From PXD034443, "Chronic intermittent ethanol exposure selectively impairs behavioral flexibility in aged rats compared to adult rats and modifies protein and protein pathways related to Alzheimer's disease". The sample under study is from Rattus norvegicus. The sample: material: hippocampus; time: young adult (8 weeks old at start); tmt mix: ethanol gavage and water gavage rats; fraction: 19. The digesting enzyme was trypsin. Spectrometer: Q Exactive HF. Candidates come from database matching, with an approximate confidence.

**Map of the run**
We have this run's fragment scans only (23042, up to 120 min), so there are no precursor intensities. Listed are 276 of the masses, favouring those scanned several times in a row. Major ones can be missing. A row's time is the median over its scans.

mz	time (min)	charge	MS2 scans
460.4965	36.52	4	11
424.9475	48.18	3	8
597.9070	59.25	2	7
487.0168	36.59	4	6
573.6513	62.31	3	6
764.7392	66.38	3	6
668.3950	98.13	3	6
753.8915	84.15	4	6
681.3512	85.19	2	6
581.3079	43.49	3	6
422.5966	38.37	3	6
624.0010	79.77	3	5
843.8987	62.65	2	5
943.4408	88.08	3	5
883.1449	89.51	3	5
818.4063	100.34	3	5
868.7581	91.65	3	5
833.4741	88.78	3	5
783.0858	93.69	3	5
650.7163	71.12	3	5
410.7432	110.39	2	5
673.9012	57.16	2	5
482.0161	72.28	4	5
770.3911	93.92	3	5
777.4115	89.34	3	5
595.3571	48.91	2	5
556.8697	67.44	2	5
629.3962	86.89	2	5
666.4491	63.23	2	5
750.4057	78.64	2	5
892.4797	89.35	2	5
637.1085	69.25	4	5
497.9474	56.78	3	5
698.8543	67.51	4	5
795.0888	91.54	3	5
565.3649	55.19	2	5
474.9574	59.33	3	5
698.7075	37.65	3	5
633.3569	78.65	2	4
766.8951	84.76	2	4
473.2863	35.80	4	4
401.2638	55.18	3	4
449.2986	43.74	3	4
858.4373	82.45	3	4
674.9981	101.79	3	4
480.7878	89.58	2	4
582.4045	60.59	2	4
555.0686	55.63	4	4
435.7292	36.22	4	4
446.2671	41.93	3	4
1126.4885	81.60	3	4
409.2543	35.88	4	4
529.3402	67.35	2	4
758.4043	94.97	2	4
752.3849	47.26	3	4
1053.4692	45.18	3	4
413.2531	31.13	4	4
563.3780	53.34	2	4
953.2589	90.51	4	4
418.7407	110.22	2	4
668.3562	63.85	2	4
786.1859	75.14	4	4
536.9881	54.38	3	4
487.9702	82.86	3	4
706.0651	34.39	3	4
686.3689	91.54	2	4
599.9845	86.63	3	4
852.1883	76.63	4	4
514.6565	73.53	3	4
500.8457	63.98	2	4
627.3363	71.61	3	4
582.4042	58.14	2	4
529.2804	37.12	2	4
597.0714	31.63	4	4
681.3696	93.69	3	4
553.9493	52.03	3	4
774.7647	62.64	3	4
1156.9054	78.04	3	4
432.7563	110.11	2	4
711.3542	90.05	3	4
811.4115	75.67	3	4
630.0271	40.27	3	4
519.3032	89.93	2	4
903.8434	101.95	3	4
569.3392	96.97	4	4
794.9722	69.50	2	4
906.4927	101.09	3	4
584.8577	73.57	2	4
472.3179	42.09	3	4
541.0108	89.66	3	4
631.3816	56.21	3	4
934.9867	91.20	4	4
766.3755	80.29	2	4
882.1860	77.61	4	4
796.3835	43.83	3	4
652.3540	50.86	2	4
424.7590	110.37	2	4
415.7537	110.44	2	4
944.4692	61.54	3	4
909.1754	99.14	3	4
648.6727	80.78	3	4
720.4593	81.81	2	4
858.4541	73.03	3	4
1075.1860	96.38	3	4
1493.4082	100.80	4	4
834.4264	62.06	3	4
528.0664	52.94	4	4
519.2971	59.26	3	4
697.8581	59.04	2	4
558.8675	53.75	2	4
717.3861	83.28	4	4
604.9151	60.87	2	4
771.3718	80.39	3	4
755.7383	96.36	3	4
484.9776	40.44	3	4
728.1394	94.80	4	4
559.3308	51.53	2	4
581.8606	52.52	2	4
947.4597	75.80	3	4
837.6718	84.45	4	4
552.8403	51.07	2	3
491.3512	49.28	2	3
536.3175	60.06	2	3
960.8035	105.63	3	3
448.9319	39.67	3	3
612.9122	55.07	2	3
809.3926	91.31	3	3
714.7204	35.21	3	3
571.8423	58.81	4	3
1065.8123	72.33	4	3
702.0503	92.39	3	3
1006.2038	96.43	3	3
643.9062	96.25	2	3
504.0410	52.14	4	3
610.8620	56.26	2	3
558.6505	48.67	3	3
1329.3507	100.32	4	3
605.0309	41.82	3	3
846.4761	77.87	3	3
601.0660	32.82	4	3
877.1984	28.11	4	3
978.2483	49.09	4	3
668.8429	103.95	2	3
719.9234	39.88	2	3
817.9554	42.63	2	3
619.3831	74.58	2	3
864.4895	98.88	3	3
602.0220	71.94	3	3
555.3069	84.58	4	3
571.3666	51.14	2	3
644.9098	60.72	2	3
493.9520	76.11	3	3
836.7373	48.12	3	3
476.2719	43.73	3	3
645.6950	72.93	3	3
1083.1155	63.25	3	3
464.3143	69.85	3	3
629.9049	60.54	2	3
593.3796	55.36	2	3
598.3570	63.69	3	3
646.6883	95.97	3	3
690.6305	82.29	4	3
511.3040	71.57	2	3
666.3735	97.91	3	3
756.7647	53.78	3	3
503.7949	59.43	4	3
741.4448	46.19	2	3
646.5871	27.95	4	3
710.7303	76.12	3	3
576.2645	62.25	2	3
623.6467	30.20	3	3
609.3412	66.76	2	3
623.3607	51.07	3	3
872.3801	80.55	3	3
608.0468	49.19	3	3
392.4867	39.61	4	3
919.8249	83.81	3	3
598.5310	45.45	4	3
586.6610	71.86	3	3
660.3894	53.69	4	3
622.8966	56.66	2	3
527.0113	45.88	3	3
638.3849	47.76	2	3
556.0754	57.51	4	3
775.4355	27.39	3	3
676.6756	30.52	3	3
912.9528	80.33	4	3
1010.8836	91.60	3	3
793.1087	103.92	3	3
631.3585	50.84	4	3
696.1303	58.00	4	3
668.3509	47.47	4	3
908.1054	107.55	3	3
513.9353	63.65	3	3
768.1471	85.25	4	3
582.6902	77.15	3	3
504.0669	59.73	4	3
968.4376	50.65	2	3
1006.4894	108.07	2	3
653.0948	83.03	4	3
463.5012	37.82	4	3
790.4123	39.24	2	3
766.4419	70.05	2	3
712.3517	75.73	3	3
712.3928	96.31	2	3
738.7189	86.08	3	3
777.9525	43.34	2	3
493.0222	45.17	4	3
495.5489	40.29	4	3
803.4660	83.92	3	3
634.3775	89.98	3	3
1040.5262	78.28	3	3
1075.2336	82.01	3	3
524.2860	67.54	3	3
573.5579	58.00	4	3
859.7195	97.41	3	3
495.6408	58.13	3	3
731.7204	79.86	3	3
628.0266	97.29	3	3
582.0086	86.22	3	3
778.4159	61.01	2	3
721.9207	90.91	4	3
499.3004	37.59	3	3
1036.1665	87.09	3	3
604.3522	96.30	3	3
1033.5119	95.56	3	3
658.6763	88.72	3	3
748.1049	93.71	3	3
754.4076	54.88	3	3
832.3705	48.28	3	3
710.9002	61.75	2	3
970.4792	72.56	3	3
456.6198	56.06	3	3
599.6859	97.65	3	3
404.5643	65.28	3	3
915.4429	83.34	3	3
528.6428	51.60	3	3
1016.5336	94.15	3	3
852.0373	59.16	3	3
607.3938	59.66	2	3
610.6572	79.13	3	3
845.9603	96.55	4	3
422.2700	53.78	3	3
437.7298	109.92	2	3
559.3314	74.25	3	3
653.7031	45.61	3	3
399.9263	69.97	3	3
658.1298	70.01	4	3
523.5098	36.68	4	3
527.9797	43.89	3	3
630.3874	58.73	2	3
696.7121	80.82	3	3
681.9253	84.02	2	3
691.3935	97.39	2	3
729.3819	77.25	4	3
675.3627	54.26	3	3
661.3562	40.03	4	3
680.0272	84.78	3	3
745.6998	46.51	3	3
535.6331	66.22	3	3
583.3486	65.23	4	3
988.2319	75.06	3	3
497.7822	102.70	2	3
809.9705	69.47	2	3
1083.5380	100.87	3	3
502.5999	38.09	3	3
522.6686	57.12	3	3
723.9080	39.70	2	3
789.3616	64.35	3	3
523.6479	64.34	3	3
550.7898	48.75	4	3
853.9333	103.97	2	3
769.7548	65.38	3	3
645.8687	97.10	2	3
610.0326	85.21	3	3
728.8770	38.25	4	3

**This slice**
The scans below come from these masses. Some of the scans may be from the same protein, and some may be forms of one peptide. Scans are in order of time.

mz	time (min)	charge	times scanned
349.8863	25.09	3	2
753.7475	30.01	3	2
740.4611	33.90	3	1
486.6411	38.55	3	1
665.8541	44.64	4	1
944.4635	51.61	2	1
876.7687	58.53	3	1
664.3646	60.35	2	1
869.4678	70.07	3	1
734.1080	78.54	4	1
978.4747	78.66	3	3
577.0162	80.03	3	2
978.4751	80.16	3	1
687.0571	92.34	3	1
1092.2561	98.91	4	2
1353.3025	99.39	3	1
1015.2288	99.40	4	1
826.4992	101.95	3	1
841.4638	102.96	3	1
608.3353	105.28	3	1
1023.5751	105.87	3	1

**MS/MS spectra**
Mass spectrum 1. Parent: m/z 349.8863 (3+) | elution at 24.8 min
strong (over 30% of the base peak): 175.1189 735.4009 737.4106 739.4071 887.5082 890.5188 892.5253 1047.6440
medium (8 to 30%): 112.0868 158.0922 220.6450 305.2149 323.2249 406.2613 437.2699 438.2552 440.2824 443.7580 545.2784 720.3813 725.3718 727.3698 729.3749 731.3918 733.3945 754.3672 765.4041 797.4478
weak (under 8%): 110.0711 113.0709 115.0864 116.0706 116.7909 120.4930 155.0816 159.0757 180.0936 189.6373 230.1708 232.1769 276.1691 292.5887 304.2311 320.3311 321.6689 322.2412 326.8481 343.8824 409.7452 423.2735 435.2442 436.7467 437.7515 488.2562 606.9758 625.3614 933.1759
Assignments: -
Possible peptides: no confident match

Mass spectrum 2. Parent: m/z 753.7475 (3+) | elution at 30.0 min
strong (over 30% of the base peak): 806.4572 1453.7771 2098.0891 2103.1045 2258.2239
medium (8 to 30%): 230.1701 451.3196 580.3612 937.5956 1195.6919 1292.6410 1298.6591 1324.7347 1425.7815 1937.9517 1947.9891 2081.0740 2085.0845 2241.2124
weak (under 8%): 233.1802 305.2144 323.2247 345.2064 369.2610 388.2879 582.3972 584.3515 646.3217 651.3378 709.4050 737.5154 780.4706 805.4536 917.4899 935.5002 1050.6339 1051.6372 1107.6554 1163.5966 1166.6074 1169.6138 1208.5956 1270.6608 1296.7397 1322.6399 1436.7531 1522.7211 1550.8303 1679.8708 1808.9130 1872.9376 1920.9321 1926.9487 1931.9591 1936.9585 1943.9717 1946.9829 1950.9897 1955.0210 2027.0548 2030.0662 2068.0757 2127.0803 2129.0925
Assignments:
| m/z | ion |
|---|---|
| 305.2144 | whole tag |
| 369.2610 | b1 2+ |
| 451.3196 | y1 |
| 580.3612 | y2 |
| 709.4050 | y3 |
| 737.5154 | b1 |
| 806.4572 | y4 |
| 917.4899 | y5-H2O |
| 935.5002 | y5 |
| 937.5956 | b3 |
| 1051.6372 | b4 |
| 1195.6919 | b6 |
| 1208.5956 | y8 |
| 1296.7397 | a7 |
| 1322.6399 | y9 |
| 1324.7347 | b7 |
| 1425.7815 | a8 |
| 1436.7531 | b8-NH3 |
| 1453.7771 | b8 |
| 1522.7211 | y11 |
| 1550.8303 | b9 |
| 1679.8708 | b10 |
| 1808.9130 | b11 |
Possible peptides: {"[+304.2071]-K[+304.2071]AENGSEEPEEK[+304.2071]": "99%"}

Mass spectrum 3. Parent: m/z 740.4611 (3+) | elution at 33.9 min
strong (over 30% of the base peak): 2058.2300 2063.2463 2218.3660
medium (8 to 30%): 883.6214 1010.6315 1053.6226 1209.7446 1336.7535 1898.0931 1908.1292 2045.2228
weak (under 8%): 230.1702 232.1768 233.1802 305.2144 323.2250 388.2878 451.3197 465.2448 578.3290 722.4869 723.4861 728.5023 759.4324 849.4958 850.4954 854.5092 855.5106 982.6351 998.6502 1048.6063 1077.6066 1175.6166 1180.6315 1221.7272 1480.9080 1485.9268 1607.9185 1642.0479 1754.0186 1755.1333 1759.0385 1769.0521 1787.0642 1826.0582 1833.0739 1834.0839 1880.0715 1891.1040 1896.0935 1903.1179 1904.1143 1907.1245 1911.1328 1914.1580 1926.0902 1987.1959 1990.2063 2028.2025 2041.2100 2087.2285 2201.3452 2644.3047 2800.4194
Assignments:
| m/z | ion |
|---|---|
| 305.2144 | whole tag |
| 451.3197 | y1 |
| 465.2448 | b1 |
| 578.3290 | b2 |
| 883.6214 | y2 |
| 982.6351 | a3 |
| 998.6502 | y3 |
| 1010.6315 | b3 |
| 1209.7446 | y5 |
| 1221.7272 | b5 |
| 1336.7535 | b6 |
| 1642.0479 | y6 |
| 1755.1333 | y7 |
| 1769.0521 | b7 |
Possible peptides: {"[+304.2071]-C[+57.0215]IK[+304.2071]PNDK[+304.2071]K[+304.2071]": "99%"}

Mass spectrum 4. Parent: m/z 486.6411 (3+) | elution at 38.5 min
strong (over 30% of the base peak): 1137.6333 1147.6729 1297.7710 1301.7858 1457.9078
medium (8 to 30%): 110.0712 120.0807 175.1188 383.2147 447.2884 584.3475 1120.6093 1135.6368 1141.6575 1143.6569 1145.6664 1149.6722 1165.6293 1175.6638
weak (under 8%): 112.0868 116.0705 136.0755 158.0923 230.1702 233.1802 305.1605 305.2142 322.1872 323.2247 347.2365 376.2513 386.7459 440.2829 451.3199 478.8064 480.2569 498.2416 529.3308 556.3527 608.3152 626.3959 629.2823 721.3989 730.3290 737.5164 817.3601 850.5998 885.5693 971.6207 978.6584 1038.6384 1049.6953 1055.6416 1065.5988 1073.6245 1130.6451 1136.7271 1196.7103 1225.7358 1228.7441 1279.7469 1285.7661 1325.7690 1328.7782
Assignments:
| m/z | ion |
|---|---|
| 112.0868 | immonium R-NH3 |
| 120.0807 | immonium F |
| 158.0923 | y1-NH3 |
| 175.1188 | y1 |
| 305.1605 | y2-NH3 |
| 305.2142 | whole tag |
| 322.1872 | y2 |
| 480.2569 | y4 |
| 721.3989 | y7 |
| 737.5164 | b1 |
| 978.6584 | b4 |
| 1049.6953 | b5 |
| 1136.7271 | b6 |
| 1457.9078 | precursor |
Possible peptides: {"[+304.2071]-K[+304.2071]AGLASFR": "90%"}

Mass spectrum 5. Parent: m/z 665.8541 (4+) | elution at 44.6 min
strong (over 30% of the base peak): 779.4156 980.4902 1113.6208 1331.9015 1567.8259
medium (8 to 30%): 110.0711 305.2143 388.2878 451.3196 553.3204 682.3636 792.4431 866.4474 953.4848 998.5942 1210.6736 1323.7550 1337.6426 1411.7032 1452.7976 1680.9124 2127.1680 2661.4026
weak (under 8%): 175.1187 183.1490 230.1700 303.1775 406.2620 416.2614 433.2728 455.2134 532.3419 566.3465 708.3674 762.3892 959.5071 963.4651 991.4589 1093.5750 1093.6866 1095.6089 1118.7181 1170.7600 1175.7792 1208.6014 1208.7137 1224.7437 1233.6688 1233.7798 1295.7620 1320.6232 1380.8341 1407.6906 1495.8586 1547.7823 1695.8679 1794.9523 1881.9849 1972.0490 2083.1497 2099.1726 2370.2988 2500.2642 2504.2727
Assignments:
| m/z | ion |
|---|---|
| 110.0711 | immonium H |
| 175.1187 | y1 |
| 303.1775 | y2 |
| 305.2143 | whole tag |
| 406.2620 | b1 |
| 416.2614 | y3 |
| 455.2134 | DPIE internal |
| 553.3204 | y4 |
| 682.3636 | y5 |
| 708.3674 | C[+57.0215]K[+304.2071]D internal |
| 762.3892 | y6-NH3 |
| 779.4156 | y6 |
| 866.4474 | y7 |
| 963.4651 | y8-NH3 |
| 980.4902 | y8 |
| 998.5942 | b3 |
| 1093.5750 | y9 |
| 1095.6089 | b4-H2O |
| 1113.6208 | b4 |
| 1208.6014 | y10 |
| 1210.6736 | b5 |
| 1295.7620 | a6 |
| 1320.6232 | y11-NH3 |
| 1323.7550 | b6 |
| 1337.6426 | y11 |
| 1452.7976 | b7 |
| 1547.7823 | y13 |
| 1567.8259 | b8 |
| 1680.9124 | b9 |
| 1794.9523 | b10 |
| 1881.9849 | b11 |
Possible peptides: {"[+304.2071]-TC[+57.0215]K[+304.2071]DPIEDINSPEHIQR": "99%"}

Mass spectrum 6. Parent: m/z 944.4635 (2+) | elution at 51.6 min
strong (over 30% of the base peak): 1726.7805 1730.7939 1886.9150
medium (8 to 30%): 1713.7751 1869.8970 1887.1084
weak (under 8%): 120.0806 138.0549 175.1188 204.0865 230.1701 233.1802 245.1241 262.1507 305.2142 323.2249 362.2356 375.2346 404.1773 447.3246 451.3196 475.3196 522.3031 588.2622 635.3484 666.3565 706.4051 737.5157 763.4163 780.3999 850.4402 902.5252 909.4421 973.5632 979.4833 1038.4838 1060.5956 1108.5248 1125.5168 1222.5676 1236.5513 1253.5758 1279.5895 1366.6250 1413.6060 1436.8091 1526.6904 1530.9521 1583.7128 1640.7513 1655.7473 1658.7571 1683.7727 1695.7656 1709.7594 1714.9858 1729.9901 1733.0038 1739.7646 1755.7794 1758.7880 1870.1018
Assignments:
| m/z | ion |
|---|---|
| 120.0806 | immonium F |
| 175.1188 | y1 |
| 245.1241 | y2-NH3 |
| 262.1507 | y2 |
| 305.2142 | whole tag |
| 362.2356 | b1 |
| 375.2346 | y3 |
| 447.3246 | a2 |
| 475.3196 | b2 |
| 522.3031 | y4 |
| 635.3484 | b3 |
| 666.3565 | y6 |
| 780.3999 | y7 |
| 850.4402 | b5 |
| 909.4421 | y8 |
| 979.4833 | b6 |
| 1038.4838 | y9 |
| 1108.5248 | b7 |
| 1125.5168 | y10 |
| 1222.5676 | b8 |
| 1236.5513 | y11-NH3 |
| 1253.5758 | y11 |
| 1279.5895 | b9 |
| 1366.6250 | b10 |
| 1413.6060 | y12 |
| 1526.6904 | y13 |
Possible peptides: {"[+304.2071]-GIC[+57.0215]QSEENGSFLSR": "99%"}

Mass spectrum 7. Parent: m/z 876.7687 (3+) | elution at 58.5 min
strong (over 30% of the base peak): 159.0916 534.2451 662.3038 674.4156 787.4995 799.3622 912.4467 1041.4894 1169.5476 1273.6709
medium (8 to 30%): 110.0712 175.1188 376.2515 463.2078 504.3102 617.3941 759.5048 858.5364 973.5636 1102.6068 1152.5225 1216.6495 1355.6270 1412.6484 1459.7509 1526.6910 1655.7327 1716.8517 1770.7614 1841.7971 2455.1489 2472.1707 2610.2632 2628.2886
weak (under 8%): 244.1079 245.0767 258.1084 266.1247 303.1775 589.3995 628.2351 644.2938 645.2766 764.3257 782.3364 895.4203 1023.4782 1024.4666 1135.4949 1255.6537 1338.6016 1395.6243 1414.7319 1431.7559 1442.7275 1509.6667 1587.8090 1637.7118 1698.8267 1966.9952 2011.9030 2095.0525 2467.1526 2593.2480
Assignments:
| m/z | ion |
|---|---|
| 110.0712 | immonium H |
| 159.0916 | immonium W |
| 175.1188 | y1 |
| 244.1079 | GW internal |
| 245.0767 | DE internal |
| 258.1084 | QE internal |
| 266.1247 | HQ internal |
| 303.1775 | y2 |
| 376.2515 | b1 |
| 463.2078 | y3 |
| 504.3102 | b2 |
| 534.2451 | y4 |
| 589.3995 | a3 |
| 617.3941 | b3 |
| 645.2766 | y5-NH3 |
| 662.3038 | y5 |
| 674.4156 | b4 |
| 759.5048 | a5 |
| 782.3364 | y6-NH3 |
| 787.4995 | b5 |
| 799.3622 | y6 |
| 858.5364 | b6 |
| 895.4203 | y7-NH3 |
| 912.4467 | y7 |
| 973.5636 | b7 |
| 1023.4782 | y8-H2O |
| 1024.4666 | y8-NH3 |
| 1041.4894 | y8 |
| 1102.6068 | b8 |
| 1152.5225 | y9-NH3 |
| 1169.5476 | y9 |
| 1216.6495 | b9 |
| 1255.6537 | b10-H2O |
| 1273.6709 | b10 |
| 1338.6016 | y10-NH3 |
| 1355.6270 | y10 |
| 1395.6243 | y11-NH3 |
| 1412.6484 | y11 |
| 1431.7559 | a11 |
| 1442.7275 | b11-NH3 |
| 1459.7509 | b11 |
| 1509.6667 | y12-NH3 |
| 1526.6910 | y12 |
| 1587.8090 | b12 |
| 1637.7118 | y13-H2O |
| 1655.7327 | y13 |
| 1698.8267 | b13-H2O |
| 1716.8517 | b13 |
| 1770.7614 | y14 |
| 1841.7971 | y15 |
| 1966.9952 | b15 |
| 2011.9030 | y17 |
| 2095.0525 | b16 |
| 2628.2886 | precursor |
Possible peptides: {"[+304.2071]-AQLGIADENGWQEIHQAC[+57.0215]QR": "99%"}

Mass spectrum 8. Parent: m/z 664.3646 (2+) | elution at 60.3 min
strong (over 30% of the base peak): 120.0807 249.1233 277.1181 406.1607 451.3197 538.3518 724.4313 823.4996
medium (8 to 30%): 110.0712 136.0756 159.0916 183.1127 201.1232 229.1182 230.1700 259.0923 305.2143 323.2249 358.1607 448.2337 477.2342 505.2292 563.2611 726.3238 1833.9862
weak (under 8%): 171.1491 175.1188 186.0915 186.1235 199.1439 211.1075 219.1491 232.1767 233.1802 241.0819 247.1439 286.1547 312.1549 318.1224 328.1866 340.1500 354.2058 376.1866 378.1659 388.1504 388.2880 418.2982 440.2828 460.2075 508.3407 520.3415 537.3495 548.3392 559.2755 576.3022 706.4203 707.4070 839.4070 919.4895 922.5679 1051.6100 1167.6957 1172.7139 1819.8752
Assignments:
| m/z | ion |
|---|---|
| 120.0807 | immonium F |
| 159.0916 | immonium W |
| 171.1491 | VV-CO internal |
| 199.1439 | VV internal |
| 201.1232 | EV-CO internal |
| 211.1075 | EV-H2O internal |
| 229.1182 | EV internal |
| 241.0819 | EE-H2O internal |
| 249.1233 | a2 |
| 259.0923 | EE internal |
| 277.1181 | b2 |
| 286.1547 | VW internal |
| 305.2143 | whole tag |
| 328.1866 | EVV internal |
| 340.1500 | EEV-H2O internal |
| 358.1607 | EEV internal |
| 378.1659 | a3 |
| 388.1504 | b3-H2O |
| 406.1607 | b3 |
| 451.3197 | y1 |
| 477.2342 | a4 |
| 505.2292 | b4 |
| 520.3415 | y2-H2O |
| 538.3518 | y2 |
| 706.4203 | y3-H2O |
| 707.4070 | y3-NH3 |
| 724.4313 | y3 |
| 823.4996 | y4 |
| 922.5679 | y5 |
| 1051.6100 | y6 |
Possible peptides: {"FEEVVWSK[+304.2071]": "99%"}

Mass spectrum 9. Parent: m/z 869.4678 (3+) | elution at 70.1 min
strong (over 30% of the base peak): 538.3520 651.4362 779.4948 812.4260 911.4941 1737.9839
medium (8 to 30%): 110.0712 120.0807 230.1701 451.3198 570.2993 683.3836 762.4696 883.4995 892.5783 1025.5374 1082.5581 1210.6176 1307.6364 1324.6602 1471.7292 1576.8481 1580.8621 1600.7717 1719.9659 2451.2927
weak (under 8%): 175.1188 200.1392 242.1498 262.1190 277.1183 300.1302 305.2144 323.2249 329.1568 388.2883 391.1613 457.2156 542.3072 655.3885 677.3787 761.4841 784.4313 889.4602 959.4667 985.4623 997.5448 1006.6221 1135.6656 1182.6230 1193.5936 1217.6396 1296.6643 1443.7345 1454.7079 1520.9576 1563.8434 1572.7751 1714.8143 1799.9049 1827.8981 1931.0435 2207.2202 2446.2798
Assignments:
| m/z | ion |
|---|---|
| 120.0807 | immonium F |
| 242.1498 | QI internal |
| 262.1190 | NF internal |
| 277.1183 | FE internal |
| 300.1302 | NGQ internal |
| 305.2144 | whole tag |
| 329.1568 | b3 |
| 391.1613 | NFE internal |
| 451.3198 | y1 |
| 457.2156 | b4 |
| 538.3520 | y2 |
| 542.3072 | a5 |
| 570.2993 | b5 |
| 651.4362 | y3 |
| 655.3885 | a6 |
| 683.3836 | b6 |
| 761.4841 | y4-H2O |
| 762.4696 | y4-NH3 |
| 779.4948 | y4 |
| 784.4313 | a7 |
| 812.4260 | b7 |
| 883.4995 | a8 |
| 892.5783 | y5 |
| 911.4941 | b8 |
| 997.5448 | a9 |
| 1006.6221 | y6 |
| 1025.5374 | b9 |
| 1082.5581 | b10 |
| 1135.6656 | y7 |
| 1182.6230 | a11 |
| 1193.5936 | b11-NH3 |
| 1210.6176 | b11 |
| 1296.6643 | a12 |
| 1307.6364 | b12-NH3 |
| 1324.6602 | b12 |
| 1443.7345 | a13 |
| 1454.7079 | b13-NH3 |
| 1471.7292 | b13 |
| 1563.8434 | y11-H2O |
| 1572.7751 | a14 |
| 1600.7717 | b14 |
| 1714.8143 | b15 |
| 1799.9049 | a16 |
| 1827.8981 | b16 |
Possible peptides: {"RGDQILEVNGQNFENIQLSK[+304.2071]": "99%"}

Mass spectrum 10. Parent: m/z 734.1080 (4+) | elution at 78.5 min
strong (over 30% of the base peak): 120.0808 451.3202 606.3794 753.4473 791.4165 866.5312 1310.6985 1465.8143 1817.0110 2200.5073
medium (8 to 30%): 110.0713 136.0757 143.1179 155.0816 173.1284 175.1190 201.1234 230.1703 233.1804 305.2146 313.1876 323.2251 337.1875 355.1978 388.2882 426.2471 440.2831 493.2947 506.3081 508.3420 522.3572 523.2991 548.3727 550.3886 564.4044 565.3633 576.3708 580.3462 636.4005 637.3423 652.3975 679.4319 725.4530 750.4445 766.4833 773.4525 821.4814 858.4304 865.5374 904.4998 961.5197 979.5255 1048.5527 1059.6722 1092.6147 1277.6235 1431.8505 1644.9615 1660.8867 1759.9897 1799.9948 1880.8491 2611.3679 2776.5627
Assignments:
| m/z | ion |
|---|---|
| 120.0808 | immonium F |
| 175.1190 | y1 |
| 305.2146 | whole tag |
| 426.2471 | y4 |
| 493.2947 | b2 |
| 523.2991 | y5 |
| 606.3794 | b3 |
| 637.3423 | y7 |
| 725.4530 | a4 |
| 753.4473 | b4 |
| 791.4165 | y9 |
| 866.5312 | b5 |
| 904.4998 | y10 |
| 961.5197 | y11 |
| 1048.5527 | y12 |
| 1277.6235 | y15 |
Possible peptides: {"[+304.2071]-STLFLSTDAGDEDGGDSGLGPGGPPGPR": "90%"}

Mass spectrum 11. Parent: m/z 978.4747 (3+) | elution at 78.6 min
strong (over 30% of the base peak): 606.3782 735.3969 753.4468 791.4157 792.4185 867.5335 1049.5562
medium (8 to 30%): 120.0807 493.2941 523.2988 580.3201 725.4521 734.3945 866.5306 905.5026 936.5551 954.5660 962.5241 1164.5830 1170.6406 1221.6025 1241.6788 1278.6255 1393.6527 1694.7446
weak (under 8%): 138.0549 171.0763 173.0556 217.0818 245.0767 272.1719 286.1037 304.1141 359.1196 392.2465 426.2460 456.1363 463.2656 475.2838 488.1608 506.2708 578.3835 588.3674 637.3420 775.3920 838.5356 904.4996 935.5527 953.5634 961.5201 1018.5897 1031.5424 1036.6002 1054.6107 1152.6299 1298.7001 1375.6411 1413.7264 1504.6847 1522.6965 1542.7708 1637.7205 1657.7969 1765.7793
Same neutral mass as scan 10, in a different charge state and at about the same time. Recurring here: that scan's b4, b5, y4, y5, y7, y9, y10 and y11.
Assignments:
| m/z | ion |
|---|---|
| 120.0807 | immonium F |
| 173.0556 | GD internal |
| 217.0818 | TD internal |
| 245.0767 | DE internal |
| 272.1719 | y2 |
| 286.1037 | STD-H2O internal |
| 304.1141 | STD internal |
| 359.1196 | DAGD internal |
| 392.2465 | b1 |
| 426.2460 | y4 |
| 475.2838 | b2-H2O |
| 493.2941 | b2 |
| 506.2708 | y5-NH3 |
| 523.2988 | y5 |
| 578.3835 | a3 |
| 580.3201 | y6 |
| 588.3674 | b3-H2O |
| 606.3782 | b3 |
| 637.3420 | y7 |
| 725.4521 | a4 |
| 734.3945 | y8 |
| 753.4468 | b4 |
| 791.4157 | y9 |
| 838.5356 | a5 |
| 866.5306 | b5 |
| 904.4996 | y10 |
| 935.5527 | b6-H2O |
| 953.5634 | b6 |
| 961.5201 | y11 |
| 1036.6002 | b7-H2O |
| 1054.6107 | b7 |
Possible peptides: {"[+304.2071]-STLFLSTDAGDEDGGDSGLGPGGPPGPR": "99%"}

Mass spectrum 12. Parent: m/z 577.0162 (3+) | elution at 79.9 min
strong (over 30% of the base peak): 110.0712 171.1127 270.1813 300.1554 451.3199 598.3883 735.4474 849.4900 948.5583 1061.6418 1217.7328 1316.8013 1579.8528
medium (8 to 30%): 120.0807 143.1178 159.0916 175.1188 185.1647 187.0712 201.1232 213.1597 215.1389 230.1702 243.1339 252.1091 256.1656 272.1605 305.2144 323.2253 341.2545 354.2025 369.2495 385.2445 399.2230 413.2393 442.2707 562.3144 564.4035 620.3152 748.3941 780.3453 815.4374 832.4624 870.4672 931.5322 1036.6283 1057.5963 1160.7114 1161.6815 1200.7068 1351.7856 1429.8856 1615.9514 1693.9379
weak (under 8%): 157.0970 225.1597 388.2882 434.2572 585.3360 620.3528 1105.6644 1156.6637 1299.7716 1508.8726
Assignments:
| m/z | ion |
|---|---|
| 110.0712 | immonium H |
| 120.0807 | immonium F |
| 143.1178 | a2 |
| 157.0970 | VG internal |
| 171.1127 | b2 |
| 185.1647 | LV-CO internal |
| 187.0712 | GE internal |
| 213.1597 | LV internal |
| 215.1389 | EL-CO internal |
| 243.1339 | EL internal |
| 252.1091 | NH internal |
| 256.1656 | VGV internal |
| 270.1813 | LVG internal |
| 272.1605 | a3 |
| 300.1554 | b3 |
| 305.2144 | whole tag |
| 369.2495 | LVGV internal |
| 385.2445 | a4 |
| 399.2230 | GELV internal |
| 413.2393 | b4 |
| 451.3199 | y1 |
| 598.3883 | y2 |
| 735.4474 | y3 |
| 832.4624 | y4-NH3 |
| 849.4900 | y4 |
| 931.5322 | y5-NH3 |
| 948.5583 | y5 |
| 1061.6418 | y6 |
| 1160.7114 | y7 |
| 1200.7068 | y8-NH3 |
| 1217.7328 | y8 |
| 1299.7716 | y9-NH3 |
| 1316.8013 | y9 |
| 1429.8856 | y10 |
| 1615.9514 | y12 |
Possible peptides: {"IGELVGVLVNHFK[+304.2071]": "99%"}

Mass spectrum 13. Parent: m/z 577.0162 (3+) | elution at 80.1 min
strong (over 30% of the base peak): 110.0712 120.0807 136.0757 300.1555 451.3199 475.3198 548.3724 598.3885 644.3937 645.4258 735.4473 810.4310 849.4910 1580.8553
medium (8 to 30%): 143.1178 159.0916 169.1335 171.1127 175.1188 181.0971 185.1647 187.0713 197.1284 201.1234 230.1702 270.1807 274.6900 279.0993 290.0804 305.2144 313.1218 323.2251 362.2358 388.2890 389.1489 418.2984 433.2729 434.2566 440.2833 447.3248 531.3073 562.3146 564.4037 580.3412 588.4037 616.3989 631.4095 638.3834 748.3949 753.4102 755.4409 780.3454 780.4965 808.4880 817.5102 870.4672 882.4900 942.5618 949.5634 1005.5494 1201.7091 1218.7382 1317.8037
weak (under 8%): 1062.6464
The same precursor as scan 12 and at about the same time. Shared peaks include scan 12's b2, b3, y1, y2, y3 and y4.
Assignments:
| m/z | ion |
|---|---|
| 110.0712 | immonium H |
| 120.0807 | immonium F |
| 143.1178 | a2 |
| 171.1127 | b2 |
| 270.1807 | LVG internal |
| 300.1555 | b3 |
| 305.2144 | whole tag |
| 451.3199 | y1 |
| 598.3885 | y2 |
| 735.4473 | y3 |
| 849.4910 | y4 |
Possible peptides: {"IGELVGVLVNHFK[+304.2071]": "99%"}

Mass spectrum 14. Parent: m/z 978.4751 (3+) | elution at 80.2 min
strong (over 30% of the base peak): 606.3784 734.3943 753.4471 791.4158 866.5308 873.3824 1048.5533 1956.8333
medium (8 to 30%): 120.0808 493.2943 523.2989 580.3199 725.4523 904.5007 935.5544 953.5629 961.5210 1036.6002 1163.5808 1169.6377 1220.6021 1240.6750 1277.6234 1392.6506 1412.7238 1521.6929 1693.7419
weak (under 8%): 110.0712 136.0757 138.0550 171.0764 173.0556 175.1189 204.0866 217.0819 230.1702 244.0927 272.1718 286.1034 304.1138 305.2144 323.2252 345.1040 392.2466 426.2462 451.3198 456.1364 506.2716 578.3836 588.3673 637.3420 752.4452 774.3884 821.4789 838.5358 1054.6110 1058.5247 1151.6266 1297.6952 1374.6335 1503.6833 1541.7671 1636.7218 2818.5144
The same neutral mass as scan 10, in a different charge state, but 2 min later. The peaks in common include scan 10's y4, y5, y7, y9, y10, y11, y12 and y15.
Assignments:
| m/z | ion |
|---|---|
| 120.0808 | immonium F |
| 173.0556 | GD internal |
| 175.1189 | y1 |
| 217.0819 | TD internal |
| 244.0927 | DAG internal |
| 272.1718 | y2 |
| 286.1034 | STD-H2O internal |
| 304.1138 | STD internal |
| 305.2144 | whole tag |
| 345.1040 | DGGD internal |
| 392.2466 | b1 |
| 426.2462 | y4 |
| 493.2943 | b2 |
| 506.2716 | y5-NH3 |
| 523.2989 | y5 |
| 578.3836 | a3 |
| 580.3199 | y6 |
| 588.3673 | b3-H2O |
| 606.3784 | b3 |
| 637.3420 | y7 |
| 725.4523 | a4 |
| 734.3943 | y8 |
| 753.4471 | b4 |
| 774.3884 | y9-NH3 |
| 791.4158 | y9 |
| 838.5358 | a5 |
| 866.5308 | b5 |
| 904.5007 | y10 |
| 935.5544 | b6-H2O |
| 953.5629 | b6 |
| 961.5210 | y11 |
| 1036.6002 | b7-H2O |
| 1048.5533 | y12 |
| 1054.6110 | b7 |
| 1151.6266 | b8-H2O |
| 1163.5808 | y13 |
| 1169.6377 | b8 |
| 1220.6021 | y14 |
| 1240.6750 | b9 |
| 1277.6234 | y15 |
| 1297.6952 | b10 |
| 1374.6335 | y16-H2O |
| 1392.6506 | y16 |
| 1412.7238 | b11 |
| 1503.6833 | y17-H2O |
| 1521.6929 | y17 |
| 1541.7671 | b12 |
| 1636.7218 | y18 |
| 1693.7419 | y19 |
Possible peptides: {"[+304.2071]-STLFLSTDAGDEDGGDSGLGPGGPPGPR": "99%"}

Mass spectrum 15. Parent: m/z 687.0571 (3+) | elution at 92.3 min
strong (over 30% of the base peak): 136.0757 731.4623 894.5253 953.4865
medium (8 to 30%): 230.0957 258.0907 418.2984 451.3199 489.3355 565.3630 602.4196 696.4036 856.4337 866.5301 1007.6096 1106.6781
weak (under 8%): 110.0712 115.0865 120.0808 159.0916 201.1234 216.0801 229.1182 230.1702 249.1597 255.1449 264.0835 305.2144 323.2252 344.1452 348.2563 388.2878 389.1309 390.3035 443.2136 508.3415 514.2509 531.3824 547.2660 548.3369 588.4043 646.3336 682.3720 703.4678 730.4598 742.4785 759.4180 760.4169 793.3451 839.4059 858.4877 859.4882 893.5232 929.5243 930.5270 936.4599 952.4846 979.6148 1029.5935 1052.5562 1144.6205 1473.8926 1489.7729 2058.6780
Assignments:
| m/z | ion |
|---|---|
| 136.0757 | immonium Y |
| 230.0957 | PC[+57.0215]-CO internal |
| 258.0907 | PC[+57.0215] internal |
| 305.2144 | whole tag |
| 389.1309 | PC[+57.0215]M internal |
| 390.3035 | a1 |
| 418.2984 | b1 |
| 451.3199 | y1 |
| 489.3355 | b2 |
| 548.3369 | y2-NH3 |
| 565.3630 | y2 |
| 602.4196 | b3 |
| 696.4036 | y3 |
| 703.4678 | a4 |
| 731.4623 | b4 |
| 839.4059 | y4-NH3 |
| 856.4337 | y4 |
| 866.5301 | a5 |
| 894.5253 | b5 |
| 936.4599 | y5-NH3 |
| 953.4865 | y5 |
| 979.6148 | a6 |
| 1007.6096 | b6 |
| 1052.5562 | y6 |
| 1106.6781 | b7 |
Possible peptides: {"[+304.2071]-LALEYIVPC[+57.0215]MNK[+304.2071]": "99%"}

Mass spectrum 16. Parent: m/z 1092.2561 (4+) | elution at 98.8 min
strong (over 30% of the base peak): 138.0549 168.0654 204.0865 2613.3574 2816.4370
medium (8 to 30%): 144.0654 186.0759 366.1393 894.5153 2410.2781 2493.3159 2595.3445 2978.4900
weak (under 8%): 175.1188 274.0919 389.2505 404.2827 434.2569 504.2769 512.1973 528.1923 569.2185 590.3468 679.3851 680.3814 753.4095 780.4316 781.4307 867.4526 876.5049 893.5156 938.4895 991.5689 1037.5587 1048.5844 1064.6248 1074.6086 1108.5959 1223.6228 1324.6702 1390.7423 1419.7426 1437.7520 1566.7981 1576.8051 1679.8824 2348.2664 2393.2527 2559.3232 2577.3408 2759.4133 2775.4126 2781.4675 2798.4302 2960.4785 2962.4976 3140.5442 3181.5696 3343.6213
Assignments:
| m/z | ion |
|---|---|
| 138.0549 | HexNAc fragment |
| 144.0654 | HexNAc fragment |
| 168.0654 | HexNAc-2H2O |
| 175.1188 | y1 |
| 186.0759 | HexNAc-H2O |
| 204.0865 | HexNAc |
| 366.1393 | HexHexNAc |
| 389.2505 | y3 |
| 404.2827 | b1 |
| 504.2769 | y4 |
| 512.1973 | HexHexNAcFuc |
| 528.1923 | Hex2HexNAc |
| 590.3468 | b3 |
| 753.4095 | b4 |
| 867.4526 | b5 |
| 938.4895 | b6 |
| 1037.5587 | b7 |
| 1108.5959 | b8 |
| 1223.6228 | b9 |
| 1324.6702 | b10 |
| 1419.7426 | b11-H2O |
| 1437.7520 | b11 |
| 1566.7981 | b12 |
| 1679.8824 | b13 |
| 2410.2781 | Y0 |
| 2613.3574 | Y1 |
| 2759.4133 | Y1+Fuc |
| 2816.4370 | Y2 |
| 2962.4976 | Y2+Fuc |
| 2978.4900 | Y3 |
| 3140.5442 | Y4 |
Possible peptides: {"[+304.2071]-VGEYNAVADTLEIINDTIR plus an N-glycan near 1956 Da; its composition is open": "90%"}

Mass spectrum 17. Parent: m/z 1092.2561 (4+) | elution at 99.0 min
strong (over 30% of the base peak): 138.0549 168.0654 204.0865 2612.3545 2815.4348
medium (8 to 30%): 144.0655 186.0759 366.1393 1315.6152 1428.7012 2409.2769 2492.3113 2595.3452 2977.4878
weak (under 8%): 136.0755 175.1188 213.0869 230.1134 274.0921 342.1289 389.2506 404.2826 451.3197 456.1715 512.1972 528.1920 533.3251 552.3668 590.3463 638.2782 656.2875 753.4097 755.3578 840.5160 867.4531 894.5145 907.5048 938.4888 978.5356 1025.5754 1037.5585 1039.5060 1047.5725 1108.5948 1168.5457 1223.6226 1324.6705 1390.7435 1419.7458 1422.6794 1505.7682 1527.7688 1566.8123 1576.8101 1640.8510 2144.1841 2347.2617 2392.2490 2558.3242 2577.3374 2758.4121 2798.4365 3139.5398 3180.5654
Assignments: -
Possible peptides: unidentified

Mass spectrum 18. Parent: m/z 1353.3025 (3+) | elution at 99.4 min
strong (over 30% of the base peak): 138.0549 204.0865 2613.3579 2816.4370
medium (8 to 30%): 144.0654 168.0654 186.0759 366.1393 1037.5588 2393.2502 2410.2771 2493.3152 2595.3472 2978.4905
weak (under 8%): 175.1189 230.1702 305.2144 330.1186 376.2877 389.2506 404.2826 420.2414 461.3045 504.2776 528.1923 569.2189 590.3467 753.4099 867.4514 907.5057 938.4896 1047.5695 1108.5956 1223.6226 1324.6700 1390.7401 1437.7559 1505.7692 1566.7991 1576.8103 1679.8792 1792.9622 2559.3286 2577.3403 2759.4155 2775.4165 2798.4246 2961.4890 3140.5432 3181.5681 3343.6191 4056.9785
Assignments:
| m/z | ion |
|---|---|
| 138.0549 | HexNAc fragment |
| 144.0654 | HexNAc fragment |
| 168.0654 | HexNAc-2H2O |
| 175.1189 | y1 |
| 186.0759 | HexNAc-H2O |
| 204.0865 | HexNAc |
| 305.2144 | whole tag |
| 366.1393 | HexHexNAc |
| 376.2877 | a1 |
| 389.2506 | y3 |
| 404.2826 | b1 |
| 461.3045 | b2 |
| 504.2776 | y4 |
| 528.1923 | Hex2HexNAc |
| 590.3467 | b3 |
| 753.4099 | b4 |
| 867.4514 | b5 |
| 938.4896 | b6 |
| 1037.5588 | b7 |
| 1108.5956 | b8 |
| 1223.6226 | b9 |
| 1324.6700 | b10 |
| 1437.7559 | b11 |
| 1566.7991 | b12 |
| 1679.8792 | b13 |
| 1792.9622 | b14 |
| 2410.2771 | Y0 |
| 2613.3579 | Y1 |
| 2759.4155 | Y1+Fuc |
| 2816.4370 | Y2 |
| 2978.4905 | Y3 |
| 3140.5432 | Y4 |
Possible peptides: {"[+304.2071]-VGEYNAVADTLEIIN[+1647.6132]DTIR": "90%"}

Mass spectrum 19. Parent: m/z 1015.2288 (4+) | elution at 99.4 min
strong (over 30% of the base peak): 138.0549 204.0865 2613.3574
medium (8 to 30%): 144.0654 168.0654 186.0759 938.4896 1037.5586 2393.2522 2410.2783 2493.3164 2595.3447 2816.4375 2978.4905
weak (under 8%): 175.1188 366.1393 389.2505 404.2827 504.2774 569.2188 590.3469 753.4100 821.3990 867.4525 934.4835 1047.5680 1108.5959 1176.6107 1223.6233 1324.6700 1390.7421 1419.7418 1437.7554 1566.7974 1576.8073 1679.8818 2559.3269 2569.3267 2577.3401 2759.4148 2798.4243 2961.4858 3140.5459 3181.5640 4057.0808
Assignments:
| m/z | ion |
|---|---|
| 138.0549 | HexNAc fragment |
| 144.0654 | HexNAc fragment |
| 168.0654 | HexNAc-2H2O |
| 175.1188 | y1 |
| 186.0759 | HexNAc-H2O |
| 204.0865 | HexNAc |
| 366.1393 | HexHexNAc |
| 389.2505 | y3 |
| 404.2827 | b1 |
| 504.2774 | y4 |
| 590.3469 | b3 |
| 753.4100 | b4 |
| 867.4525 | b5 |
| 938.4896 | b6 |
| 1037.5586 | b7 |
| 1108.5959 | b8 |
| 1223.6233 | b9 |
| 1324.6700 | b10 |
| 1419.7418 | b11-H2O |
| 1437.7554 | b11 |
| 1566.7974 | b12 |
| 1679.8818 | b13 |
| 2410.2783 | Y0 |
| 2613.3574 | Y1 |
| 2759.4148 | Y1+Fuc |
| 2816.4375 | Y2 |
| 2978.4905 | Y3 |
| 3140.5459 | Y4 |
Possible peptides: {"[+304.2071]-VGEYNAVADTLEIIN[+1647.6132]DTIR": "90%"}

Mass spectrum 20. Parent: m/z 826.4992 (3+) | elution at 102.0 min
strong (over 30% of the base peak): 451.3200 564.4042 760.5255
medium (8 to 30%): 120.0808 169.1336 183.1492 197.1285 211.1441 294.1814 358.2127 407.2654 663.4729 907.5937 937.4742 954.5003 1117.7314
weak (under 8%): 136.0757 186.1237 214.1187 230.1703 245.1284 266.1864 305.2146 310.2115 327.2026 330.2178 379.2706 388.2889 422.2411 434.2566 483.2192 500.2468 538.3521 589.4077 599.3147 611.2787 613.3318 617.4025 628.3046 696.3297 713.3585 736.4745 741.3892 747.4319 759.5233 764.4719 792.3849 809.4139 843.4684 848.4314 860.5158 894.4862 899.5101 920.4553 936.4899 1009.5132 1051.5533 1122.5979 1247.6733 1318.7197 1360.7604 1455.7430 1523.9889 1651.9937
Assignments:
| m/z | ion |
|---|---|
| 120.0808 | immonium F |
| 169.1336 | PV-CO internal |
| 183.1492 | IP-CO internal |
| 186.1237 | a2 |
| 197.1285 | PV internal |
| 211.1441 | IP internal |
| 214.1187 | b2 |
| 245.1284 | FP internal |
| 294.1814 | PPV internal |
| 305.2146 | whole tag |
| 310.2115 | PVI internal |
| 327.2026 | b3 |
| 358.2127 | PLF internal |
| 407.2654 | PPVI internal |
| 422.2411 | QPPV internal |
| 451.3200 | y1 |
| 564.4042 | y2 |
| 599.3147 | b6 |
| 617.4025 | PPVIPL internal |
| 663.4729 | y3 |
| 696.3297 | b7-NH3 |
| 713.3585 | b7 |
| 760.5255 | y4 |
| 809.4139 | b8-NH3 |
| 907.5937 | y5 |
| 936.4899 | b9-H2O |
| 937.4742 | b9-NH3 |
| 954.5003 | b9 |
| 1051.5533 | b10 |
| 1117.7314 | y7 |
| 1247.6733 | b12 |
| 1360.7604 | b13 |
| 1523.9889 | y11 |
Possible peptides: {"NVLSGQNLQPPVIPLFPVIK[+304.2071]": "99%"}

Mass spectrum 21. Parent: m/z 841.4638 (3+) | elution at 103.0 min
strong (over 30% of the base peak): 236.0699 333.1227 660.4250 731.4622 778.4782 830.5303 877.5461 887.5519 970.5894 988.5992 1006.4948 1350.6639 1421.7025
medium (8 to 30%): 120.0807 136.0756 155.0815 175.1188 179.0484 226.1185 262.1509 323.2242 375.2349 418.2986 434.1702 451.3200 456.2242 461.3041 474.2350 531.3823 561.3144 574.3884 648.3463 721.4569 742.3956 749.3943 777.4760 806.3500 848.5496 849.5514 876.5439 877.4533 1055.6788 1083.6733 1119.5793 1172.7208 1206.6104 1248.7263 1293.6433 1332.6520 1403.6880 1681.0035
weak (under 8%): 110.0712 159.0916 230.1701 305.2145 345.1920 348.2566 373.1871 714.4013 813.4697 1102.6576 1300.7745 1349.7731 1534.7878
Assignments:
| m/z | ion |
|---|---|
| 159.0916 | immonium W |
| 175.1188 | y1 |
| 262.1509 | y2 |
| 305.2145 | whole tag |
| 375.2349 | y3 |
| 418.2986 | b1 |
| 474.2350 | SWLS internal |
| 531.3823 | b2 |
| 561.3144 | y4 |
| 648.3463 | y5 |
| 660.4250 | b3 |
| 731.4622 | b4 |
| 749.3943 | y6 |
| 830.5303 | b5 |
| 877.4533 | y7 |
| 887.5519 | b6 |
| 970.5894 | b7-H2O |
| 988.5992 | b7 |
| 1006.4948 | y8 |
| 1083.6733 | b8-H2O |
| 1119.5793 | y9 |
| 1172.7208 | b9 |
| 1206.6104 | y10 |
| 1293.6433 | y11 |
| 1332.6520 | y12-H2O |
| 1350.6639 | y12 |
| 1403.6880 | y13-H2O |
| 1421.7025 | y13 |
| 1534.7878 | y14 |
Possible peptides: {"[+304.2071]-ILEAVGTIAGSSLEQTSWLSR": "99%"}

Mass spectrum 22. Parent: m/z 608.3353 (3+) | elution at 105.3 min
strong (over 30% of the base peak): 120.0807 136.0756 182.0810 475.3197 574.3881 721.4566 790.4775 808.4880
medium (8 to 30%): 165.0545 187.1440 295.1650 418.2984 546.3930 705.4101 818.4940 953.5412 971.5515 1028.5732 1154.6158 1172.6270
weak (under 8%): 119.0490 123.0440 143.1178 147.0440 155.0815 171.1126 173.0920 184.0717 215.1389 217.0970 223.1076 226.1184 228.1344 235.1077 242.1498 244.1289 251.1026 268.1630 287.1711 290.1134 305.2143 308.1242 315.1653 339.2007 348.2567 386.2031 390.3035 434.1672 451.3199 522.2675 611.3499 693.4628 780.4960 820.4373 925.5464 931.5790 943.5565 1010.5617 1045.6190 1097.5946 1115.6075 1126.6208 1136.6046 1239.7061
Assignments:
| m/z | ion |
|---|---|
| 120.0807 | immonium F |
| 136.0756 | immonium Y |
| 143.1178 | GL-CO internal |
| 155.0815 | AT-H2O internal |
| 171.1126 | GL internal |
| 173.0920 | AT internal |
| 182.0810 | y1 |
| 187.1440 | TL-CO internal |
| 215.1389 | TL internal |
| 217.0970 | FS-H2O internal |
| 223.1076 | SY-CO internal |
| 226.1184 | AAT-H2O internal |
| 235.1077 | FS internal |
| 242.1498 | GLA internal |
| 244.1289 | AAT internal |
| 251.1026 | SY internal |
| 290.1134 | SYG-H2O internal |
| 295.1650 | y2 |
| 305.2143 | whole tag |
| 308.1242 | SYG internal |
| 315.1653 | GSGL internal |
| 390.3035 | a1 |
| 418.2984 | b1 |
| 475.3197 | b2 |
| 546.3930 | a3 |
| 574.3881 | b3 |
| 693.4628 | a4 |
| 721.4566 | b4 |
| 780.4960 | a5 |
| 790.4775 | b5-H2O |
| 808.4880 | b5 |
| 943.5565 | a6 |
| 953.5412 | b6-H2O |
| 971.5515 | b6 |
| 1010.5617 | b7-H2O |
| 1028.5732 | b7 |
| 1097.5946 | b8-H2O |
| 1115.6075 | b8 |
| 1154.6158 | b9-H2O |
| 1172.6270 | b9 |
Possible peptides: {"[+304.2071]-IGVFSYGSGLAATLY": "99%"}

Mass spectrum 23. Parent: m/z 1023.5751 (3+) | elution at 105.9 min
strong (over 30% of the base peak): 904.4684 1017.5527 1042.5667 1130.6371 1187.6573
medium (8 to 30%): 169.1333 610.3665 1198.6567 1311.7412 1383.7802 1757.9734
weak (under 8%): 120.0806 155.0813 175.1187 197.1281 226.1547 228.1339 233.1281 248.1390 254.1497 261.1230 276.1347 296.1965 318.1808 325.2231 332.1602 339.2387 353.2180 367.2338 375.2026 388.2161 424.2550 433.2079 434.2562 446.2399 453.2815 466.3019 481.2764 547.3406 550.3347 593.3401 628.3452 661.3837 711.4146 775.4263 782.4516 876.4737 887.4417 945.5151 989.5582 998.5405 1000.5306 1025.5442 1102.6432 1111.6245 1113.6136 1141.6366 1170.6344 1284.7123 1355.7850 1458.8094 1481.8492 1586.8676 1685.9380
Assignments:
| m/z | ion |
|---|---|
| 120.0806 | immonium F |
| 155.0813 | GP internal |
| 169.1333 | PV-CO internal |
| 175.1187 | y1 |
| 197.1281 | PV internal |
| 228.1339 | LN internal |
| 233.1281 | PY-CO internal |
| 248.1390 | QF-CO internal |
| 254.1497 | GPV internal |
| 261.1230 | PY internal |
| 276.1347 | QF internal |
| 296.1965 | PVV internal |
| 318.1808 | FLG internal |
| 332.1602 | PYA internal |
| 353.2180 | GPVV internal |
| 367.2338 | LGPV internal |
| 375.2026 | VQF internal |
| 424.2550 | PVVQ internal |
| 433.2079 | PYAT internal |
| 434.2562 | b1 |
| 446.2399 | QFLG internal |
| 547.3406 | b2 |
| 593.3401 | y6-NH3 |
| 610.3665 | y6 |
| 661.3837 | b3 |
| 711.4146 | y7 |
| 775.4263 | b4 |
| 782.4516 | y8 |
| 876.4737 | a5 |
| 887.4417 | b5-NH3 |
| 904.4684 | b5 |
| 945.5151 | y9 |
| 989.5582 | a6 |
| 1000.5306 | b6-NH3 |
| 1017.5527 | b6 |
| 1025.5442 | y10-NH3 |
| 1042.5667 | y10 |
| 1102.6432 | a7 |
| 1113.6136 | b7-NH3 |
| 1130.6371 | b7 |
| 1141.6366 | y11 |
| 1170.6344 | b8-NH3 |
| 1187.6573 | b8 |
| 1198.6567 | y12 |
| 1284.7123 | b9 |
| 1311.7412 | y13 |
| 1355.7850 | a10 |
| 1383.7802 | b10 |
| 1458.8094 | y14 |
| 1586.8676 | y15 |
| 1685.9380 | y16 |
| 1757.9734 | b13 |
Possible peptides: {"[+304.2071]-ELNNEILGPVVQFLGVPYATPPLGAR": "99%"}

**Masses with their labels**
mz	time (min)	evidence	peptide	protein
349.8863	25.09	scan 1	unknown	-
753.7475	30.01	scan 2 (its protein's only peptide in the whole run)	[+304.2071]-K[+304.2071]AENGSEEPEEK[+304.2071]	Prpf39 (rests on one peptide)
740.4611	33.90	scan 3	[+304.2071]-C[+57.0215]IK[+304.2071]PNDK[+304.2071]K[+304.2071]	Myo1d (or a close relative)
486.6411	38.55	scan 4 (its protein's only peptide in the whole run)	[+304.2071]-K[+304.2071]AGLASFR	Hypothetical LOC287353 (Predicted) (A6HEX2) (rests on one peptide)
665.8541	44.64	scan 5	[+304.2071]-TC[+57.0215]K[+304.2071]DPIEDINSPEHIQR	Gabbr2
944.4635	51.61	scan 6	[+304.2071]-GIC[+57.0215]QSEENGSFLSR	Dennd10
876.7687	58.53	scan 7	[+304.2071]-AQLGIADENGWQEIHQAC[+57.0215]QR	Shank1
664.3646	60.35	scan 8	FEEVVWSK[+304.2071]	Nlgn2
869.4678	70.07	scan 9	RGDQILEVNGQNFENIQLSK[+304.2071]	Rapgef2
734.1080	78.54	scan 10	[+304.2071]-STLFLSTDAGDEDGGDSGLGPGGPPGPR	Shank1
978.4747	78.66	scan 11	[+304.2071]-STLFLSTDAGDEDGGDSGLGPGGPPGPR	Shank1
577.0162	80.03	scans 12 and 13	IGELVGVLVNHFK[+304.2071]	Myo1d
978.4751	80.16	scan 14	[+304.2071]-STLFLSTDAGDEDGGDSGLGPGGPPGPR	Shank1
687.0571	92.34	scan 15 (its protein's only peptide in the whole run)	[+304.2071]-LALEYIVPC[+57.0215]MNK[+304.2071]	Egln1 (rests on one peptide)
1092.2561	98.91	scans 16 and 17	[+304.2071]-VGEYNAVADTLEIINDTIR plus an N-glycan near 1956 Da; its composition is open	Gabbr2
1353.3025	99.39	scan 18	[+304.2071]-VGEYNAVADTLEIIN[+1647.6132]DTIR	Gabbr2
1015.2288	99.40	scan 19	[+304.2071]-VGEYNAVADTLEIIN[+1647.6132]DTIR	Gabbr2
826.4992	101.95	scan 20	NVLSGQNLQPPVIPLFPVIK[+304.2071]	Rapgef2
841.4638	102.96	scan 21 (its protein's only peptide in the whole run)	[+304.2071]-ILEAVGTIAGSSLEQTSWLSR	Dop1b (rests on one peptide)
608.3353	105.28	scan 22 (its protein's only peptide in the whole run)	[+304.2071]-IGVFSYGSGLAATLY	Hmgcs1 (rests on one peptide)
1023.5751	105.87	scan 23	[+304.2071]-ELNNEILGPVVQFLGVPYATPPLGAR	Nlgn2

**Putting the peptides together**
- Scans 3, 12 and 13: 2 peptides of Unconventional myosin-Id (Myo1d, Q63357). These scans cover residues 589-596 and 942-954 of its 1006 residues. 1 of the peptides could also come from a close relative.
- Scans 5, 16, 18 and 19: 2 peptides of Gamma-aminobutyric acid type B receptor subunit 2 (Gabbr2, O88871). These scans cover residues 438-456 and 873-889 of its 940 residues.
- Scans 7, 10, 11 and 14: 2 peptides of SH3 and multiple ankyrin repeat domains protein 1 (Shank1, Q9WV48). These scans cover residues 305-324 and 1258-1285 of its 2167 residues.
- Scans 8 and 23: 2 peptides of Neuroligin-2 (Nlgn2, Q62888). These scans cover residues 57-82 and 565-572 of its 836 residues.
- Scans 9 and 20: 2 peptides of Rap guanine nucleotide exchange factor 2 (Rapgef2, F1M386). These scans cover residues 429-448 and 855-874 of its 1496 residues.